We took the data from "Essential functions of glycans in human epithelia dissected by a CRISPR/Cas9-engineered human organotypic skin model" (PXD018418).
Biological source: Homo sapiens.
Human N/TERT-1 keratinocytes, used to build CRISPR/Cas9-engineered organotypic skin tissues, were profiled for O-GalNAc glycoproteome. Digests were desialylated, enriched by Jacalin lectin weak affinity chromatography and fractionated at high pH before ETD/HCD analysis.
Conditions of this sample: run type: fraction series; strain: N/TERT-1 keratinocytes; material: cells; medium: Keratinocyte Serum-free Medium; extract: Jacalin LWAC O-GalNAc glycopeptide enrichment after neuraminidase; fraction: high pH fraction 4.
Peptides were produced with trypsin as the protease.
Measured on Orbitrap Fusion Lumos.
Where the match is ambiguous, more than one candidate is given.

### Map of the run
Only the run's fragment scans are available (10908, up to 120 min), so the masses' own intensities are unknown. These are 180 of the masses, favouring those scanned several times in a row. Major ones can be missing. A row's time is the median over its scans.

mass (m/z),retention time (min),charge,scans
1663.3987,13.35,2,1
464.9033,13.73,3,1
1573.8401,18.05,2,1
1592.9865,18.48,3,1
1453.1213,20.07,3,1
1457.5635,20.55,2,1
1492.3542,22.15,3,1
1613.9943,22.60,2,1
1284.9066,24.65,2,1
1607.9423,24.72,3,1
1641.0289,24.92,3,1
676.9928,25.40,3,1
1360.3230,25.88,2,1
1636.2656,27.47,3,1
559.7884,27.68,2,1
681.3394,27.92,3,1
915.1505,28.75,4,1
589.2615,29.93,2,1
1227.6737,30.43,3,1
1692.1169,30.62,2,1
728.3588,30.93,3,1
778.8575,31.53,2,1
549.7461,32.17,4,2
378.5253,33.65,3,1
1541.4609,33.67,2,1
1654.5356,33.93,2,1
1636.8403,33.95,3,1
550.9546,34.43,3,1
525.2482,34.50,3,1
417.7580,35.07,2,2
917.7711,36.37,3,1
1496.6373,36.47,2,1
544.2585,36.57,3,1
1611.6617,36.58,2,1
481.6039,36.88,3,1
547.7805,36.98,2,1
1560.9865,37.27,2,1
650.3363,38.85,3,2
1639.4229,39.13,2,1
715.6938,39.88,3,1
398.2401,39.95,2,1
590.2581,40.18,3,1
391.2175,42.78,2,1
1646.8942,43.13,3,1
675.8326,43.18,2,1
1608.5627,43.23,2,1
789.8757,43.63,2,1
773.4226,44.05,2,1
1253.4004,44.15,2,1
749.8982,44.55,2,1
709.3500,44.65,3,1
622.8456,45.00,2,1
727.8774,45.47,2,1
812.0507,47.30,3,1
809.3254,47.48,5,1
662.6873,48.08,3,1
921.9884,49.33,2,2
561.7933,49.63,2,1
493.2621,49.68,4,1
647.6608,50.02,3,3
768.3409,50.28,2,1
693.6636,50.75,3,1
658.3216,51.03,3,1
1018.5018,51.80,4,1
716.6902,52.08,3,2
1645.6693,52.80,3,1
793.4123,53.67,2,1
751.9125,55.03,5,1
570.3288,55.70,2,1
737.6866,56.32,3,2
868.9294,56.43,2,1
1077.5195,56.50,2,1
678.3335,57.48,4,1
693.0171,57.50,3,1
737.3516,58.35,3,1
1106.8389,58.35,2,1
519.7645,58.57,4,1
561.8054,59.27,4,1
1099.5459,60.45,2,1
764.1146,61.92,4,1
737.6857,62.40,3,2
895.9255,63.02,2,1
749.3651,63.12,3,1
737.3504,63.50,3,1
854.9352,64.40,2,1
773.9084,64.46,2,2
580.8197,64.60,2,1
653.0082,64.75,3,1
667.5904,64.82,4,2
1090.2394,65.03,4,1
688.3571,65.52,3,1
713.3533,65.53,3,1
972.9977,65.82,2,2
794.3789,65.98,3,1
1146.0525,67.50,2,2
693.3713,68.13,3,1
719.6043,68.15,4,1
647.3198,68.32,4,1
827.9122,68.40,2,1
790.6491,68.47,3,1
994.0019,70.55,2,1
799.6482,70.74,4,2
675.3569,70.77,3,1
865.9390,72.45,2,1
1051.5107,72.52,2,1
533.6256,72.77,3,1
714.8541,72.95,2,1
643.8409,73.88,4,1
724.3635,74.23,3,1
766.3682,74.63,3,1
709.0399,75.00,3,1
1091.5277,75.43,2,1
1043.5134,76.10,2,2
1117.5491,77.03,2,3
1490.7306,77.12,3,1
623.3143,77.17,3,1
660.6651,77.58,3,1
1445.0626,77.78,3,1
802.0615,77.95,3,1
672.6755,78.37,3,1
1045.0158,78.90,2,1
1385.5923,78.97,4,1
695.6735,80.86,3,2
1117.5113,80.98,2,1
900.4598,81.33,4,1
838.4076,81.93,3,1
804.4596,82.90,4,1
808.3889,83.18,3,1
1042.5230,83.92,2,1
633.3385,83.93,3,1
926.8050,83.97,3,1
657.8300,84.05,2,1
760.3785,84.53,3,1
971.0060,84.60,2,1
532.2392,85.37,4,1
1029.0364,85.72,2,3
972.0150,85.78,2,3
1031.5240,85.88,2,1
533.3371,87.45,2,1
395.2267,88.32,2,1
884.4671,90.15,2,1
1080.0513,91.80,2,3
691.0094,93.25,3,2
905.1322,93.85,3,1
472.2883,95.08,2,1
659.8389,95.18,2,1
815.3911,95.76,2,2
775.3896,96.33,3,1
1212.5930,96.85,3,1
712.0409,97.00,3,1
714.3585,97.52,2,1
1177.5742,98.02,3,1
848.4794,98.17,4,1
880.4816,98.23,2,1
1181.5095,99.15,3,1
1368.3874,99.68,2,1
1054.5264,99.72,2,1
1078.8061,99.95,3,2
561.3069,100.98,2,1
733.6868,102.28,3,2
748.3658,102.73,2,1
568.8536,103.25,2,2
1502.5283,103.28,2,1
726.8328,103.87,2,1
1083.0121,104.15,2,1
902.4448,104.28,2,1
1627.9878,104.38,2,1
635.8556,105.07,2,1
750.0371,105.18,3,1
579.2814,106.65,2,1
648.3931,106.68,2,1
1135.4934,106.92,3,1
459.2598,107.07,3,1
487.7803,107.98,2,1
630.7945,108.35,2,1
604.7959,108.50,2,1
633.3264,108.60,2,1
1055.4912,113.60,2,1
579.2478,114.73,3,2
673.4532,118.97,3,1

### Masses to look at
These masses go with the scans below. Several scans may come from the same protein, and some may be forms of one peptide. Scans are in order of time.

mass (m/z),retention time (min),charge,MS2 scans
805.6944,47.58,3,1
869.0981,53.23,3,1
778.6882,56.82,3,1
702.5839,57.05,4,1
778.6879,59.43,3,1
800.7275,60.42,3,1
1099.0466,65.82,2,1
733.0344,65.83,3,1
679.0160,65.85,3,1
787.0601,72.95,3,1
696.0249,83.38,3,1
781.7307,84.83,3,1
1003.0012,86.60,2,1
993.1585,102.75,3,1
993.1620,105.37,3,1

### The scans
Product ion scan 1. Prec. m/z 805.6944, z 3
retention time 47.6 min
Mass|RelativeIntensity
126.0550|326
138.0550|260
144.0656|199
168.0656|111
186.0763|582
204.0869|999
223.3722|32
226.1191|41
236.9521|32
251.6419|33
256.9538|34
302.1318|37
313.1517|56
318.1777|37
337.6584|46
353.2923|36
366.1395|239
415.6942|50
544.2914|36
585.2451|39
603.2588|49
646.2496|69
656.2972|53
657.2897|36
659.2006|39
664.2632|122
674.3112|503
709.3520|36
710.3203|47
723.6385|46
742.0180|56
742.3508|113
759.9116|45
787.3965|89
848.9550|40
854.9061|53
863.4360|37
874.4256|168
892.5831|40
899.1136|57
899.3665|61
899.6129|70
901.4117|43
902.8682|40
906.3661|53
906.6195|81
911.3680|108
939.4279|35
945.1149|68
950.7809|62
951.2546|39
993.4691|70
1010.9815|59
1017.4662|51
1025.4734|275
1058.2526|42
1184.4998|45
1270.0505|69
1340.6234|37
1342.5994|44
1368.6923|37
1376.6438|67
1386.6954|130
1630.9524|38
Suggested sequence: not identified

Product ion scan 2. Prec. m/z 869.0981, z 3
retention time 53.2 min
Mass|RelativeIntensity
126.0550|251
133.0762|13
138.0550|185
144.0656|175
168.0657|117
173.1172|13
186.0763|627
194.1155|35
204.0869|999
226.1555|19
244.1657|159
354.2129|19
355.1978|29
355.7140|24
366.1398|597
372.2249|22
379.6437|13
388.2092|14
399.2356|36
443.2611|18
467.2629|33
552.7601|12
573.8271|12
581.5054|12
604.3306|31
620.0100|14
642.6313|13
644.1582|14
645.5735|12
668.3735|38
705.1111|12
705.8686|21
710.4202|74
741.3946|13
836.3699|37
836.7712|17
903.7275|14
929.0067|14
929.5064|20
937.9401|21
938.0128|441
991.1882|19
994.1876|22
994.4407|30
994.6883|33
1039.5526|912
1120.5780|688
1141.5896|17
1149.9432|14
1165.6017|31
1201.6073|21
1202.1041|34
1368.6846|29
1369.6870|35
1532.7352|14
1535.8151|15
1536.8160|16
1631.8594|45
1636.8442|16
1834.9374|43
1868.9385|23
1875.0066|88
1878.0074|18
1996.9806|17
Suggested sequence: no reliable match

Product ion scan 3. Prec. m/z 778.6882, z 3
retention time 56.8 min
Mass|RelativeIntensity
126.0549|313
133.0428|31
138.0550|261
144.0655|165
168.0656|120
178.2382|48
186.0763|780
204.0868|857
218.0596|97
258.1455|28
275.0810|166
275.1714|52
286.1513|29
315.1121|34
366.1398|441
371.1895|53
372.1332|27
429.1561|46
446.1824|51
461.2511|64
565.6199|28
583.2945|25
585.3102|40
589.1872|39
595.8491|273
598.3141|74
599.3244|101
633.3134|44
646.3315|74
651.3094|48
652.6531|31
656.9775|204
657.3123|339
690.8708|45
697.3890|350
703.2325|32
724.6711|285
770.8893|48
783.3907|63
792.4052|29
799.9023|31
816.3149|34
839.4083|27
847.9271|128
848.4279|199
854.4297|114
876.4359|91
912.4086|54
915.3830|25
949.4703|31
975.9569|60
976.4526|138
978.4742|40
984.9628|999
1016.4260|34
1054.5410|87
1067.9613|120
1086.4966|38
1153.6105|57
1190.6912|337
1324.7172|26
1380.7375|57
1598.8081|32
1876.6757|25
Suggested sequence: C[Carbamidomethyl]GGPGC[Carbamidomethyl]GGLVT[Glycan:O-HexNAc1Hex1]VAHNAWQK
Confidence: 90%
Protein: Laminin subunit beta-1 (LAMB1, P07942)
Identified fragments:
m/z 275.1714: y2
m/z 461.2511: y3
m/z 646.3315: y5
m/z 783.3907: y6
m/z 854.4297: y7
m/z 1054.5410: y9
m/z 1153.6105: y10
m/z 1380.7375: y13
m/z 690.8708: y13^2
m/z 770.8893: y14^2
m/z 847.9271: y16^2
m/z 565.6199: y16^3
m/z 876.4359: y17^2
m/z 218.0596: b2
m/z 275.0810: b3
m/z 372.1332: b4
m/z 429.1561: b5
m/z 589.1872: b6
m/z 703.2325: b8
m/z 816.3149: b9
m/z 915.3830: b10
m/z 1016.4260: b11
m/z 258.1455: y2-17
m/z 839.4083: y16-17^2
m/z 133.0428: a1
m/z 138.0550: oxonium HexNAc fragment
m/z 144.0655: oxonium HexNAc fragment
m/z 168.0656: oxonium HexNAc-2H2O
m/z 186.0763: oxonium HexNAc-H2O
m/z 204.0868: oxonium HexNAc
m/z 366.1398: oxonium HexHexNAc
m/z 656.9775: Y0^3
m/z 724.6711: Y1^3
m/z 984.9628: Y0^2
m/z 1086.4966: Y1^2
m/z 315.1121: internal PGC[Carbamidomethyl]
m/z 657.3123: Y0^3 isotope
m/z 848.4279: y16^2 isotope

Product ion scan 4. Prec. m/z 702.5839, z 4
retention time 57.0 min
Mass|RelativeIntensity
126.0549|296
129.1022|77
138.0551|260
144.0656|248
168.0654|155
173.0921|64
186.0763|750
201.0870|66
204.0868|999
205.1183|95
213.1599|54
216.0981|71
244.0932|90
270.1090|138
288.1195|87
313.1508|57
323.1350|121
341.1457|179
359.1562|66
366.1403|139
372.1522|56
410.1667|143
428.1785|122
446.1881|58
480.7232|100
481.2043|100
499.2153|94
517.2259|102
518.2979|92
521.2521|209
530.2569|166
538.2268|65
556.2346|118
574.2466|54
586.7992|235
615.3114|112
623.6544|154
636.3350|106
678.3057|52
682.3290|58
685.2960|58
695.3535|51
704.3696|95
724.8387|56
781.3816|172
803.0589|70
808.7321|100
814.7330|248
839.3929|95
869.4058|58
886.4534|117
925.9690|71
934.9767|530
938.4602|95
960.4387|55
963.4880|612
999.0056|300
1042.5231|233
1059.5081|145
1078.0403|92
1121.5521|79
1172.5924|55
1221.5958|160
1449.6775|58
Suggested sequence: EASASAGPPILSGTC[Carbamidomethyl]LTVDGHHHK + O-linked sugar of composition HexNAc1Hex1 (+365.132 Da) (site open)
Confidence: 90%
Protein: Cysteine-rich motor neuron 1 protein (CRIM1, Q9NZV1)
Identified fragments:
m/z 615.3114: y5
m/z 724.8387: y13^2
m/z 781.3816: y14^2
m/z 521.2521: y14^3
m/z 886.4534: y16^2
m/z 934.9767: y17^2
m/z 623.6544: y17^3
m/z 963.4880: y18^2
m/z 999.0056: y19^2
m/z 1042.5231: y20^2
m/z 695.3535: y20^3
m/z 1078.0403: y21^2
m/z 1121.5521: y22^2
m/z 201.0870: b2
m/z 288.1195: b3
m/z 359.1562: b4
m/z 446.1881: b5
m/z 517.2259: b6
m/z 574.2466: b7
m/z 129.1022: y1-18
m/z 925.9690: y17-18^2
m/z 270.1090: b3-18
m/z 341.1457: b4-18
m/z 428.1785: b5-18
m/z 499.2153: b6-18
m/z 556.2346: b7-18
m/z 173.0921: a2
m/z 138.0551: oxonium HexNAc fragment
m/z 144.0656: oxonium HexNAc fragment
m/z 168.0654: oxonium HexNAc-2H2O
m/z 186.0763: oxonium HexNAc-H2O
m/z 204.0868: oxonium HexNAc
m/z 366.1403: oxonium HexHexNAc
m/z 814.7330: Y0^3
m/z 216.0981: internal SAG
m/z 313.1508: internal SAGP

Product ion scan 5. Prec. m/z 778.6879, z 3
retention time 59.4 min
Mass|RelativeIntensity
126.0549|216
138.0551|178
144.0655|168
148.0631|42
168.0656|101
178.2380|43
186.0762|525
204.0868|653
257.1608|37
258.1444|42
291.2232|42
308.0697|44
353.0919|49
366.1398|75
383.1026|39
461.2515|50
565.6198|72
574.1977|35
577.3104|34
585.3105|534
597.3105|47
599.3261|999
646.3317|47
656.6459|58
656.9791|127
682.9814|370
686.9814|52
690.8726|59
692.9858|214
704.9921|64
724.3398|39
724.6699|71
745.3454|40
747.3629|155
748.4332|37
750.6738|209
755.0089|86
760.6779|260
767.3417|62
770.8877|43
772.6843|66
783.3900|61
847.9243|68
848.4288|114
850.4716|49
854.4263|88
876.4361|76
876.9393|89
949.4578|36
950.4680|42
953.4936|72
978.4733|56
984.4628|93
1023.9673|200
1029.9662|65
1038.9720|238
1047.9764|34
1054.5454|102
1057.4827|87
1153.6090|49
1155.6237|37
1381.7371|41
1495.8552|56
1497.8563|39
Suggested sequence: C[Carbamidomethyl]GGPGC[Carbamidomethyl]GGLVT[Glycan:O-HexNAc1Hex1]VAHNAWQK
Confidence: 90%
Protein: Laminin subunit beta-1 (LAMB1, P07942)
Identified fragments:
m/z 461.2515: y3
m/z 646.3317: y5
m/z 783.3900: y6
m/z 854.4263: y7
m/z 953.4936: y8
m/z 1054.5454: y9
m/z 1153.6090: y10
m/z 577.3104: y10^2
m/z 690.8726: y13^2
m/z 770.8877: y14^2
m/z 847.9243: y16^2
m/z 565.6198: y16^3
m/z 876.4361: y17^2
m/z 257.1608: y2-18
m/z 258.1444: y2-17
m/z 138.0551: oxonium HexNAc fragment
m/z 144.0655: oxonium HexNAc fragment
m/z 168.0656: oxonium HexNAc-2H2O
m/z 186.0762: oxonium HexNAc-H2O
m/z 204.0868: oxonium HexNAc
m/z 366.1398: oxonium HexHexNAc
m/z 656.9791: Y0^3
m/z 724.6699: Y1^3
m/z 848.4288: y16^2 isotope
m/z 876.9393: y17^2 isotope

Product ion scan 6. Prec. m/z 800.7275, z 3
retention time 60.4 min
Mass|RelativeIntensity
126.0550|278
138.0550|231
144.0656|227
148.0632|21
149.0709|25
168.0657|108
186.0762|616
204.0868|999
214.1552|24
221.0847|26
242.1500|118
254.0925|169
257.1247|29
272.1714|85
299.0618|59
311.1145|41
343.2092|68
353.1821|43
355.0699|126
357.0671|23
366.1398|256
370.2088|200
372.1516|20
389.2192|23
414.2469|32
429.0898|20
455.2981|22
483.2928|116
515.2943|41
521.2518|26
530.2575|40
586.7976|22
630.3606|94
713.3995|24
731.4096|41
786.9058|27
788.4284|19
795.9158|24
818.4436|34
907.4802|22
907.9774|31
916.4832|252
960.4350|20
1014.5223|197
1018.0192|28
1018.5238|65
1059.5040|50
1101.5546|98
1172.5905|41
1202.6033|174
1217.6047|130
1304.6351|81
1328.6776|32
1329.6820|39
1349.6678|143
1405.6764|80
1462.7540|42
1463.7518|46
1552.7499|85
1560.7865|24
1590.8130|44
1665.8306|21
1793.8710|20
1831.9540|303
Suggested sequence: IQQLFTSPESSVTAAPR + O-linked sugar of composition HexNAc2Hex1 (+568.212 Da) (site open)
Confidence: 90%
Protein: Protein FAM3A (FAM3A, P98173)
Identified fragments:
m/z 272.1714: y2
m/z 343.2092: y3
m/z 414.2469: y4
m/z 515.2943: y5
m/z 788.4284: y8
m/z 1014.5223: y10
m/z 1101.5546: y11
m/z 1202.6033: y12
m/z 1349.6678: y13
m/z 1462.7540: y14
m/z 1590.8130: y15
m/z 795.9158: y15^2
m/z 242.1500: b2
m/z 370.2088: b3
m/z 483.2928: b4
m/z 630.3606: b5
m/z 731.4096: b6
m/z 818.4436: b7
m/z 1560.7865: b15
m/z 786.9058: y15-18^2
m/z 353.1821: b3-17
m/z 713.3995: b6-18
m/z 214.1552: a2
m/z 455.2981: a4
m/z 138.0550: oxonium HexNAc fragment
m/z 144.0656: oxonium HexNAc fragment
m/z 168.0657: oxonium HexNAc-2H2O
m/z 186.0762: oxonium HexNAc-H2O
m/z 204.0868: oxonium HexNAc
m/z 366.1398: oxonium HexHexNAc
m/z 916.4832: Y0^2
m/z 1018.0192: Y1^2
m/z 1831.9540: Y0
m/z 257.1247: internal QQ
m/z 389.2192: internal QLF
m/z 1018.5238: Y1^2 isotope
m/z 1463.7518: y14 isotope

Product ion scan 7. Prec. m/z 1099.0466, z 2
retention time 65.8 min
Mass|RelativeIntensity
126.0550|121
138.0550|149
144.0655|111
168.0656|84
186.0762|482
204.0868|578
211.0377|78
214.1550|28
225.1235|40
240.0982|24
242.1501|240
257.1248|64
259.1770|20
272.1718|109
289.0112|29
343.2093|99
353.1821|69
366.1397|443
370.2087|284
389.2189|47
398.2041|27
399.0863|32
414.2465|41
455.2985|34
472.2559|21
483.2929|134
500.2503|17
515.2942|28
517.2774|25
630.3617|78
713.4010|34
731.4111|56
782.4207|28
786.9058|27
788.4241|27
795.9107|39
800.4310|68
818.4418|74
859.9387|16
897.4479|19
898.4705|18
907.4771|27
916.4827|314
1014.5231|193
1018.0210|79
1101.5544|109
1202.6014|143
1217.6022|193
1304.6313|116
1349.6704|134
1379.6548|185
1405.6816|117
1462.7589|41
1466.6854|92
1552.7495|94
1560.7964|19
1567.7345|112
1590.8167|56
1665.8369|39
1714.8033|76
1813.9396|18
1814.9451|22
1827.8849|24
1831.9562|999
Suggested sequence: IQQLFTSPESSVTAAPR, carrying O-linked sugar of composition HexNAc1Hex1 (+365.132 Da) at an undetermined site
Confidence: 90%
Protein: Protein FAM3A (FAM3A, P98173)
Identified fragments:
m/z 272.1718: y2
m/z 343.2093: y3
m/z 414.2465: y4
m/z 515.2942: y5
m/z 788.4241: y8
m/z 1014.5231: y10
m/z 1101.5544: y11
m/z 1202.6014: y12
m/z 1349.6704: y13
m/z 1462.7589: y14
m/z 1590.8167: y15
m/z 795.9107: y15^2
m/z 859.9387: y16^2
m/z 242.1501: b2
m/z 370.2087: b3
m/z 483.2929: b4
m/z 630.3617: b5
m/z 731.4111: b6
m/z 818.4418: b7
m/z 1560.7964: b15
m/z 786.9058: y15-18^2
m/z 225.1235: b2-17
m/z 353.1821: b3-17
m/z 713.4010: b6-18
m/z 800.4310: b7-18
m/z 898.4705: b8-17
m/z 214.1550: a2
m/z 455.2985: a4
m/z 138.0550: oxonium HexNAc fragment
m/z 144.0655: oxonium HexNAc fragment
m/z 168.0656: oxonium HexNAc-2H2O
m/z 186.0762: oxonium HexNAc-H2O
m/z 204.0868: oxonium HexNAc
m/z 366.1397: oxonium HexHexNAc
m/z 916.4827: Y0^2
m/z 1018.0210: Y1^2
m/z 1831.9562: Y0
m/z 257.1248: internal QQ
m/z 389.2189: internal QLF
m/z 517.2774: internal QQLF

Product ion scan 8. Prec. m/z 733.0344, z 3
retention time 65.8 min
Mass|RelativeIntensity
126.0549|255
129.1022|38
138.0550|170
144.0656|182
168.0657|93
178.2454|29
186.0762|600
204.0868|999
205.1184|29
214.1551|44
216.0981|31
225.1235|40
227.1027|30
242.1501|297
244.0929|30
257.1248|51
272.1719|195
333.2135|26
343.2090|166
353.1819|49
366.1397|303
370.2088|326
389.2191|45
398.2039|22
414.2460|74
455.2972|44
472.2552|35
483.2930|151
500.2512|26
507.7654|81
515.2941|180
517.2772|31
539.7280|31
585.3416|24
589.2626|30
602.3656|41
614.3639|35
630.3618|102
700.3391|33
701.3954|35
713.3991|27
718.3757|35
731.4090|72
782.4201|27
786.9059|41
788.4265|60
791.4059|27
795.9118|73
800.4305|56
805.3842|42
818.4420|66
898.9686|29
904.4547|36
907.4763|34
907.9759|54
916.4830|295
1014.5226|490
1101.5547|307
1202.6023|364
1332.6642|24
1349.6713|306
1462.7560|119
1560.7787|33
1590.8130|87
Suggested sequence: IQQLFTSPESSVTAAPR with O-linked sugar of composition HexNAc1Hex1 (+365.132 Da) (unlocalised)
Confidence: 90%
Protein: Protein FAM3A (FAM3A, P98173)
Identified fragments:
m/z 272.1719: y2
m/z 343.2090: y3
m/z 414.2460: y4
m/z 515.2941: y5
m/z 614.3639: y6
m/z 701.3954: y7
m/z 788.4265: y8
m/z 1014.5226: y10
m/z 507.7654: y10^2
m/z 1101.5547: y11
m/z 1202.6023: y12
m/z 1349.6713: y13
m/z 1462.7560: y14
m/z 1590.8130: y15
m/z 795.9118: y15^2
m/z 242.1501: b2
m/z 370.2088: b3
m/z 483.2930: b4
m/z 630.3618: b5
m/z 731.4090: b6
m/z 818.4420: b7
m/z 1560.7787: b15
m/z 786.9059: y15-18^2
m/z 225.1235: b2-17
m/z 353.1819: b3-17
m/z 713.3991: b6-18
m/z 800.4305: b7-18
m/z 214.1551: a2
m/z 455.2972: a4
m/z 602.3656: a5
m/z 138.0550: oxonium HexNAc fragment
m/z 144.0656: oxonium HexNAc fragment
m/z 168.0657: oxonium HexNAc-2H2O
m/z 186.0762: oxonium HexNAc-H2O
m/z 204.0868: oxonium HexNAc
m/z 366.1397: oxonium HexHexNAc
m/z 916.4830: Y0^2
m/z 227.1027: internal PE
m/z 257.1248: internal QQ
m/z 389.2191: internal QLF
m/z 517.2772: internal QQLF

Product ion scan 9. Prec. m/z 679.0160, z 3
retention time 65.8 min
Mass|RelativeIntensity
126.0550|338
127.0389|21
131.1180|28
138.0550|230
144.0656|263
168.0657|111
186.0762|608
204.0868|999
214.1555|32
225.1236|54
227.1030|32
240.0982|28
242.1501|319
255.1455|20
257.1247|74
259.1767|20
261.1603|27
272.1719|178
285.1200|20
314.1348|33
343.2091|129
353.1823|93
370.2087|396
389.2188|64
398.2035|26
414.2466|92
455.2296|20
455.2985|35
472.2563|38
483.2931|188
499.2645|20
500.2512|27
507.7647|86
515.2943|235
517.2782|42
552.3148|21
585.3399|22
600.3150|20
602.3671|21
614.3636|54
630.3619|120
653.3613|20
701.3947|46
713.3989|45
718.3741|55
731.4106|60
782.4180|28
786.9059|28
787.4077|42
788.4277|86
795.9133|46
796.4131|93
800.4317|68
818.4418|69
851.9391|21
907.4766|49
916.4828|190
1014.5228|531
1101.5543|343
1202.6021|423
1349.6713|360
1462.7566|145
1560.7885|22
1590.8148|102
Suggested sequence: IQQLFTSPESSVTAAPR + O-linked sugar of composition HexNAc1 (+203.079 Da) (site open)
Confidence: 90%
Protein: Protein FAM3A (FAM3A, P98173)
Identified fragments:
m/z 272.1719: y2
m/z 343.2091: y3
m/z 414.2466: y4
m/z 515.2943: y5
m/z 614.3636: y6
m/z 701.3947: y7
m/z 788.4277: y8
m/z 1014.5228: y10
m/z 507.7647: y10^2
m/z 1101.5543: y11
m/z 1202.6021: y12
m/z 1349.6713: y13
m/z 1462.7566: y14
m/z 1590.8148: y15
m/z 795.9133: y15^2
m/z 242.1501: b2
m/z 370.2087: b3
m/z 483.2931: b4
m/z 630.3619: b5
m/z 731.4106: b6
m/z 818.4418: b7
m/z 1560.7885: b15
m/z 255.1455: y2-17
m/z 786.9059: y15-18^2
m/z 225.1236: b2-17
m/z 353.1823: b3-17
m/z 713.3989: b6-18
m/z 800.4317: b7-18
m/z 214.1555: a2
m/z 455.2985: a4
m/z 602.3671: a5
m/z 138.0550: oxonium HexNAc fragment
m/z 144.0656: oxonium HexNAc fragment
m/z 168.0657: oxonium HexNAc-2H2O
m/z 186.0762: oxonium HexNAc-H2O
m/z 204.0868: oxonium HexNAc
m/z 916.4828: Y0^2
m/z 227.1030: internal PE
m/z 257.1247: internal QQ
m/z 261.1603: internal LF
m/z 314.1348: internal SPE
m/z 389.2188: internal QLF
m/z 517.2782: internal QQLF
m/z 787.4077: y15-18^2 isotope

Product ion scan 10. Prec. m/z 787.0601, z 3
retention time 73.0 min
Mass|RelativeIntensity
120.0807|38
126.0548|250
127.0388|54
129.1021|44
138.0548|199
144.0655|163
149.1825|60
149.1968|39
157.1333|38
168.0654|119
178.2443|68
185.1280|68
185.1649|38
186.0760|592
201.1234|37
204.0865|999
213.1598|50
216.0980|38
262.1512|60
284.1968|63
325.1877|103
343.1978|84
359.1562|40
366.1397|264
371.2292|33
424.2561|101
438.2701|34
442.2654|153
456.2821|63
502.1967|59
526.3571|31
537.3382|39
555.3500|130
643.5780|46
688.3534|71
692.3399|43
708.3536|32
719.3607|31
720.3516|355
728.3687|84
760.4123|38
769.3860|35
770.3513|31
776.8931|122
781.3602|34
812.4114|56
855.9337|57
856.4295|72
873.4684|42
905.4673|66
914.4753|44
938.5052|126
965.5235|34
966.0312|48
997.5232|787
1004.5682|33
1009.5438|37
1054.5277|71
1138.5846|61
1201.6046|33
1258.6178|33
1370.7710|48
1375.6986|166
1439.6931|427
Suggested sequence: ALVSALPGM[Oxidation]EAPLSHLESR, carrying O-linked sugar of composition HexNAc1Hex1 (+365.132 Da) at an undetermined site
Confidence: 90%
Protein: Solute carrier family 52, riboflavin transporter, member 3 (SLC52A3, Q9NQ40)
Identified fragments:
m/z 262.1512: y2
m/z 728.3687: y6
m/z 938.5052: y8
m/z 1009.5438: y9
m/z 1138.5846: y10
m/z 1439.6931: y13
m/z 720.3516: y13^2
m/z 776.8931: y14^2
m/z 812.4114: y15^2
m/z 855.9337: y16^2
m/z 905.4673: y17^2
m/z 185.1280: b2
m/z 284.1968: b3
m/z 371.2292: b4
m/z 442.2654: b5
m/z 555.3500: b6
m/z 1375.6986: y13-64
m/z 688.3534: y13-64^2
m/z 873.4684: y17-64^2
m/z 424.2561: b5-18
m/z 537.3382: b6-18
m/z 157.1333: a2
m/z 138.0548: oxonium HexNAc fragment
m/z 144.0655: oxonium HexNAc fragment
m/z 168.0654: oxonium HexNAc-2H2O
m/z 186.0760: oxonium HexNAc-H2O
m/z 204.0865: oxonium HexNAc
m/z 366.1397: oxonium HexHexNAc
m/z 997.5232: Y0^2
m/z 185.1649: internal LV-28
m/z 201.1234: internal LS
m/z 213.1598: internal LV
m/z 502.1967: internal PGM[Oxidation]EA
m/z 856.4295: y16^2 isotope

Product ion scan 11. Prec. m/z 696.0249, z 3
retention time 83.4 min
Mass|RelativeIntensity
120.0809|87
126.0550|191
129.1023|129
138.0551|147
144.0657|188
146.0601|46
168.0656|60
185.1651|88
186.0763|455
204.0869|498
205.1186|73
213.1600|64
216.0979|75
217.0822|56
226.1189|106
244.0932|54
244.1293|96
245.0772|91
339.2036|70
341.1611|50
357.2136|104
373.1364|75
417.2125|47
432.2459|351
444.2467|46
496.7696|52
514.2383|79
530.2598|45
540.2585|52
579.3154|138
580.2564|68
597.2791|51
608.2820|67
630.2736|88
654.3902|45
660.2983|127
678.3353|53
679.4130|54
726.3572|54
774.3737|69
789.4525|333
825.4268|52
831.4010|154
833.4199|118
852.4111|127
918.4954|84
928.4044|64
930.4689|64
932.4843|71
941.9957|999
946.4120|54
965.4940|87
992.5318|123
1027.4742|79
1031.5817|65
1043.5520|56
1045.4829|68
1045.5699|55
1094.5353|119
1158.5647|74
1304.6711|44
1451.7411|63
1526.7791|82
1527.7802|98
Suggested sequence: DKISSSSFIEPIFPTSK, carrying O-linked sugar of composition HexNAc1 (+203.079 Da) at an undetermined site
Confidence: 90%
Protein: Protein O-mannosyl-transferase TMTC3 (TMTC3, Q6ZXV5)
Identified fragments:
m/z 432.2459: y4
m/z 579.3154: y5
m/z 789.4525: y7
m/z 918.4954: y8
m/z 1031.5817: y9
m/z 1526.7791: y14
m/z 244.1293: b2
m/z 357.2136: b3
m/z 444.2467: b4
m/z 852.4111: b8
m/z 965.4940: b9
m/z 1094.5353: b10
m/z 1304.6711: b12
m/z 1451.7411: b13
m/z 825.4268: b15^2
m/z 129.1023: y1-18
m/z 226.1189: b2-18
m/z 339.2036: b3-18
m/z 138.0551: oxonium HexNAc fragment
m/z 144.0657: oxonium HexNAc fragment
m/z 168.0656: oxonium HexNAc-2H2O
m/z 186.0763: oxonium HexNAc-H2O
m/z 204.0869: oxonium HexNAc
m/z 941.9957: Y0^2
m/z 120.0809: immonium F
m/z 1527.7802: y14 isotope

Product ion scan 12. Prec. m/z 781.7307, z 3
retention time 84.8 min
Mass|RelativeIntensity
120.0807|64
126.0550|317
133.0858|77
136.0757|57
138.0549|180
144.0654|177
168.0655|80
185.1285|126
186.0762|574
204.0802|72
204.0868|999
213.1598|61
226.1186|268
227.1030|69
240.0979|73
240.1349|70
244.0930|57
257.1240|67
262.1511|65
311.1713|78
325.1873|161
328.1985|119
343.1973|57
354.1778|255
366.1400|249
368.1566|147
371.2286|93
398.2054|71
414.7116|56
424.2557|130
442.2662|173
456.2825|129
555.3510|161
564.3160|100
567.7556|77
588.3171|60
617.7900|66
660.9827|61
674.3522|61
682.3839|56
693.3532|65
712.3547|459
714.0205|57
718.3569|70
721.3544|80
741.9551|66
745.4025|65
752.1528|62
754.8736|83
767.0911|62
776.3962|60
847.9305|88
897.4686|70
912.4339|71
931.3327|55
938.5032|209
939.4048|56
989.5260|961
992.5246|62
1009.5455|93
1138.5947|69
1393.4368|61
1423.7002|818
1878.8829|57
Suggested sequence: ALVSALPGMEAPLSHLESR with O-linked sugar of composition HexNAc1Hex1 (+365.132 Da); the site is not settled
Confidence: 90%
Protein: Solute carrier family 52, riboflavin transporter, member 3 (SLC52A3, Q9NQ40)
Identified fragments:
m/z 262.1511: y2
m/z 938.5032: y8
m/z 1009.5455: y9
m/z 1138.5947: y10
m/z 1423.7002: y13
m/z 712.3547: y13^2
m/z 847.9305: y16^2
m/z 897.4686: y17^2
m/z 185.1285: b2
m/z 371.2286: b4
m/z 442.2662: b5
m/z 555.3510: b6
m/z 992.5246: y9-17
m/z 424.2557: b5-18
m/z 138.0549: oxonium HexNAc fragment
m/z 144.0654: oxonium HexNAc fragment
m/z 168.0655: oxonium HexNAc-2H2O
m/z 186.0762: oxonium HexNAc-H2O
m/z 204.0868: oxonium HexNAc
m/z 366.1400: oxonium HexHexNAc
m/z 989.5260: Y0^2
m/z 213.1598: internal LV

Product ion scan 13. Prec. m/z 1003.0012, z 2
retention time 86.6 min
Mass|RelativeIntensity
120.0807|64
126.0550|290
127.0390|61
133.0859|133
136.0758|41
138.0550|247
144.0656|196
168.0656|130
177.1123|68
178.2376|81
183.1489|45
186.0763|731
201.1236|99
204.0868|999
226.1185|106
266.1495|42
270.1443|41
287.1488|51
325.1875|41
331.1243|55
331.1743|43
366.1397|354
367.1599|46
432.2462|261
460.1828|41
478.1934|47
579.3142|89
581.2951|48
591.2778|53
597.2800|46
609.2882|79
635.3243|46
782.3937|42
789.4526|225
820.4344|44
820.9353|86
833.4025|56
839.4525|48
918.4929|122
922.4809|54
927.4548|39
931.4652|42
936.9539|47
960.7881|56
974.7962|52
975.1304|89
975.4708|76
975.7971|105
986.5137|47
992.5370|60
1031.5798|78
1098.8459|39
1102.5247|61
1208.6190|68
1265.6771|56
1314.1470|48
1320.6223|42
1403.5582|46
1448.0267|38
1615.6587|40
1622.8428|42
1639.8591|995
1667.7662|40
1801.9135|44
Suggested sequence: ISSSSFIEPIFPTSK plus O-linked sugar of composition HexNAc1Hex1 (+365.132 Da), site not determined
Confidence: 90%
Protein: Protein O-mannosyl-transferase TMTC3 (TMTC3, Q6ZXV5)
Identified fragments:
m/z 432.2462: y4
m/z 579.3142: y5
m/z 789.4526: y7
m/z 918.4929: y8
m/z 1031.5798: y9
m/z 1265.6771: y11
m/z 201.1236: b2
m/z 609.2882: b6
m/z 1208.6190: b11
m/z 270.1443: b3-18
m/z 591.2778: b6-18
m/z 833.4025: b8-18
m/z 581.2951: a6
m/z 138.0550: oxonium HexNAc fragment
m/z 144.0656: oxonium HexNAc fragment
m/z 168.0656: oxonium HexNAc-2H2O
m/z 186.0763: oxonium HexNAc-H2O
m/z 204.0868: oxonium HexNAc
m/z 366.1397: oxonium HexHexNAc
m/z 820.4344: Y0^2
m/z 1639.8591: Y0
m/z 120.0807: immonium F
m/z 820.9353: Y0^2 isotope

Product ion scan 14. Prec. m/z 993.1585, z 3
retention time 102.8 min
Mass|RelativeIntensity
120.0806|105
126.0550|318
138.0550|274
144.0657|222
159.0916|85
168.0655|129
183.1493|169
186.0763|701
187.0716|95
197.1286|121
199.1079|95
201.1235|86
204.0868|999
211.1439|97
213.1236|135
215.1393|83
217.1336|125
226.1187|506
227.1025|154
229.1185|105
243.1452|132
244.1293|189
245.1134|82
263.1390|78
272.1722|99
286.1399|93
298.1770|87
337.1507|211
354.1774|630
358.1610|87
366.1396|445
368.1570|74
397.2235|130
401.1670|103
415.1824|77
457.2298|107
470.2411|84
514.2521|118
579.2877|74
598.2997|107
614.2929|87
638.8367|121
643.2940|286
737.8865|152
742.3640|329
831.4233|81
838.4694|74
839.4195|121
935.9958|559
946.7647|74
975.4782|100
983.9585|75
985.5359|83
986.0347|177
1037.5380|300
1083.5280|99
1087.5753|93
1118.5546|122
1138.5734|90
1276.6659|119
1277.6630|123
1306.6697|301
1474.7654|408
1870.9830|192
Suggested sequence: GEVDLEVPLWPTPSENDIVHLPR plus O-linked sugar of composition HexNAc1Hex1 (+365.132 Da), site not determined
Confidence: 90%
Protein: Cysteine-rich motor neuron 1 protein (CRIM1, Q9NZV1)
Identified fragments:
m/z 272.1722: y2
m/z 1276.6659: y11
m/z 638.8367: y11^2
m/z 1474.7654: y13
m/z 737.8865: y13^2
m/z 1870.9830: y16
m/z 935.9958: y16^2
m/z 985.5359: y17^2
m/z 187.0716: b2
m/z 286.1399: b3
m/z 401.1670: b4
m/z 514.2521: b5
m/z 643.2940: b6
m/z 742.3640: b7
m/z 839.4195: b8
m/z 1138.5734: b10
m/z 138.0550: oxonium HexNAc fragment
m/z 144.0657: oxonium HexNAc fragment
m/z 168.0655: oxonium HexNAc-2H2O
m/z 186.0763: oxonium HexNAc-H2O
m/z 204.0868: oxonium HexNAc
m/z 366.1396: oxonium HexHexNAc
m/z 1306.6697: Y0^2
m/z 183.1493: internal PL-28
m/z 197.1286: internal VP
m/z 199.1079: internal PT
m/z 201.1235: internal EV-28
m/z 211.1439: internal PL
m/z 229.1185: internal EV
m/z 358.1610: internal DLE
m/z 397.2235: internal PLW
m/z 415.1824: internal TPSE
m/z 457.2298: internal EVDL
m/z 159.0916: immonium W
m/z 986.0347: y17^2 isotope
m/z 1277.6630: y11 isotope

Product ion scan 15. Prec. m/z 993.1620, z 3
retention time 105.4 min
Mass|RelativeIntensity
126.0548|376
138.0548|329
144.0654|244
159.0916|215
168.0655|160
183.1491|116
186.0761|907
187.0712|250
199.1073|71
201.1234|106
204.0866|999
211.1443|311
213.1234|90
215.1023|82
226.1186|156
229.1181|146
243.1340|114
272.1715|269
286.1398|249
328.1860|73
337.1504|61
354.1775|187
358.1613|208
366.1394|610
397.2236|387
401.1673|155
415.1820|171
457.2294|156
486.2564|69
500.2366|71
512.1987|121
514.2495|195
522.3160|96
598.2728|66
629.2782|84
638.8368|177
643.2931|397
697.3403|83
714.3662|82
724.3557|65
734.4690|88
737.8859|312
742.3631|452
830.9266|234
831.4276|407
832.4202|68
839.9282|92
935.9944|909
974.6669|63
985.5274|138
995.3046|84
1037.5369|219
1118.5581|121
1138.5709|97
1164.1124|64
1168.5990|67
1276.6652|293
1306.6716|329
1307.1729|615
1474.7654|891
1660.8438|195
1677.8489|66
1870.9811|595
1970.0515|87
Suggested sequence: GEVDLEVPLWPTPSENDIVHLPR, carrying O-linked sugar of composition HexNAc1Hex1 (+365.132 Da) at an undetermined site
Confidence: 90%
Protein: Cysteine-rich motor neuron 1 protein (CRIM1, Q9NZV1)
Identified fragments:
m/z 272.1715: y2
m/z 522.3160: y4
m/z 734.4690: y6
m/z 1276.6652: y11
m/z 638.8368: y11^2
m/z 1474.7654: y13
m/z 737.8859: y13^2
m/z 1660.8438: y14
m/z 830.9266: y14^2
m/z 1870.9811: y16
m/z 935.9944: y16^2
m/z 1970.0515: y17
m/z 985.5274: y17^2
m/z 1164.1124: y20^2
m/z 187.0712: b2
m/z 286.1398: b3
m/z 401.1673: b4
m/z 514.2495: b5
m/z 643.2931: b6
m/z 742.3631: b7
m/z 1138.5709: b10
m/z 724.3557: b7-18
m/z 486.2564: a5
m/z 714.3662: a7
m/z 138.0548: oxonium HexNAc fragment
m/z 144.0654: oxonium HexNAc fragment
m/z 168.0655: oxonium HexNAc-2H2O
m/z 186.0761: oxonium HexNAc-H2O
m/z 204.0866: oxonium HexNAc
m/z 366.1394: oxonium HexHexNAc
m/z 1306.6716: Y0^2
m/z 183.1491: internal PL-28
m/z 199.1073: internal PT
m/z 201.1234: internal EV-28
m/z 211.1443: internal PL
m/z 215.1023: internal VD
m/z 229.1181: internal EV
m/z 243.1340: internal LE
m/z 328.1860: internal VDL
m/z 358.1613: internal DLE
m/z 397.2236: internal PLW
m/z 415.1820: internal TPSE
m/z 457.2294: internal EVDL
m/z 159.0916: immonium W
m/z 831.4276: y14^2 isotope
m/z 1307.1729: Y0^2 isotope

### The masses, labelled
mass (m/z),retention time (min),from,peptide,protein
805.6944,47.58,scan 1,not assigned,-
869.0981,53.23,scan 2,not assigned,-
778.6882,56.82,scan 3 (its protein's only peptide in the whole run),C[Carbamidomethyl]GGPGC[Carbamidomethyl]GGLVT[Glycan:O-HexNAc1Hex1]VAHNAWQK,LAMB1 (rests on one peptide)
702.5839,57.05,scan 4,"EASASAGPPILSGTC[Carbamidomethyl]LTVDGHHHK and O-linked sugar of composition HexNAc1Hex1 (+365.132 Da), position not fixed by the fragments",CRIM1
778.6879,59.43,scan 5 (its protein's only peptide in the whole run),C[Carbamidomethyl]GGPGC[Carbamidomethyl]GGLVT[Glycan:O-HexNAc1Hex1]VAHNAWQK,LAMB1 (rests on one peptide)
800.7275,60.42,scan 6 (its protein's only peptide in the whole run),IQQLFTSPESSVTAAPR with O-linked sugar of composition HexNAc2Hex1 (+568.212 Da) (unlocalised),FAM3A (rests on one peptide)
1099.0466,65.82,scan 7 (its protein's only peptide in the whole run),IQQLFTSPESSVTAAPR with O-linked sugar of composition HexNAc1Hex1 (+365.132 Da); the site is not settled,FAM3A (rests on one peptide)
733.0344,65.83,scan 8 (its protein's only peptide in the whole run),IQQLFTSPESSVTAAPR with O-linked sugar of composition HexNAc1Hex1 (+365.132 Da); the site is not settled,FAM3A (rests on one peptide)
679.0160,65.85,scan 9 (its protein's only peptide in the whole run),IQQLFTSPESSVTAAPR + O-linked sugar of composition HexNAc1 (+203.079 Da) (site open),FAM3A (rests on one peptide)
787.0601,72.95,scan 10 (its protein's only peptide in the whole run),ALVSALPGM[Oxidation]EAPLSHLESR with O-linked sugar of composition HexNAc1Hex1 (+365.132 Da); the site is not settled,SLC52A3 (rests on one peptide)
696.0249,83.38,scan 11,DKISSSSFIEPIFPTSK with O-linked sugar of composition HexNAc1 (+203.079 Da) (unlocalised),TMTC3
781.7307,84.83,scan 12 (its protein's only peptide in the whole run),ALVSALPGMEAPLSHLESR + O-linked sugar of composition HexNAc1Hex1 (+365.132 Da) (site open),SLC52A3 (rests on one peptide)
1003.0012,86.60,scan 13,ISSSSFIEPIFPTSK with O-linked sugar of composition HexNAc1Hex1 (+365.132 Da) (unlocalised),TMTC3
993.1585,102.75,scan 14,"GEVDLEVPLWPTPSENDIVHLPR, carrying O-linked sugar of composition HexNAc1Hex1 (+365.132 Da) at an undetermined site",CRIM1
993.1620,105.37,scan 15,"GEVDLEVPLWPTPSENDIVHLPR plus O-linked sugar of composition HexNAc1Hex1 (+365.132 Da), site not determined",CRIM1

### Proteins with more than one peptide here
- Scans 4, 14 and 15: 2 peptides of Cysteine-rich motor neuron 1 protein (CRIM1, Q9NZV1). These scans cover residues 594-617 and 893-915 of its 1036 residues.
- Scans 11 and 13: 2 peptides of Protein O-mannosyl-transferase TMTC3 (TMTC3, Q6ZXV5). These scans cover residues 817-833 of its 915 residues.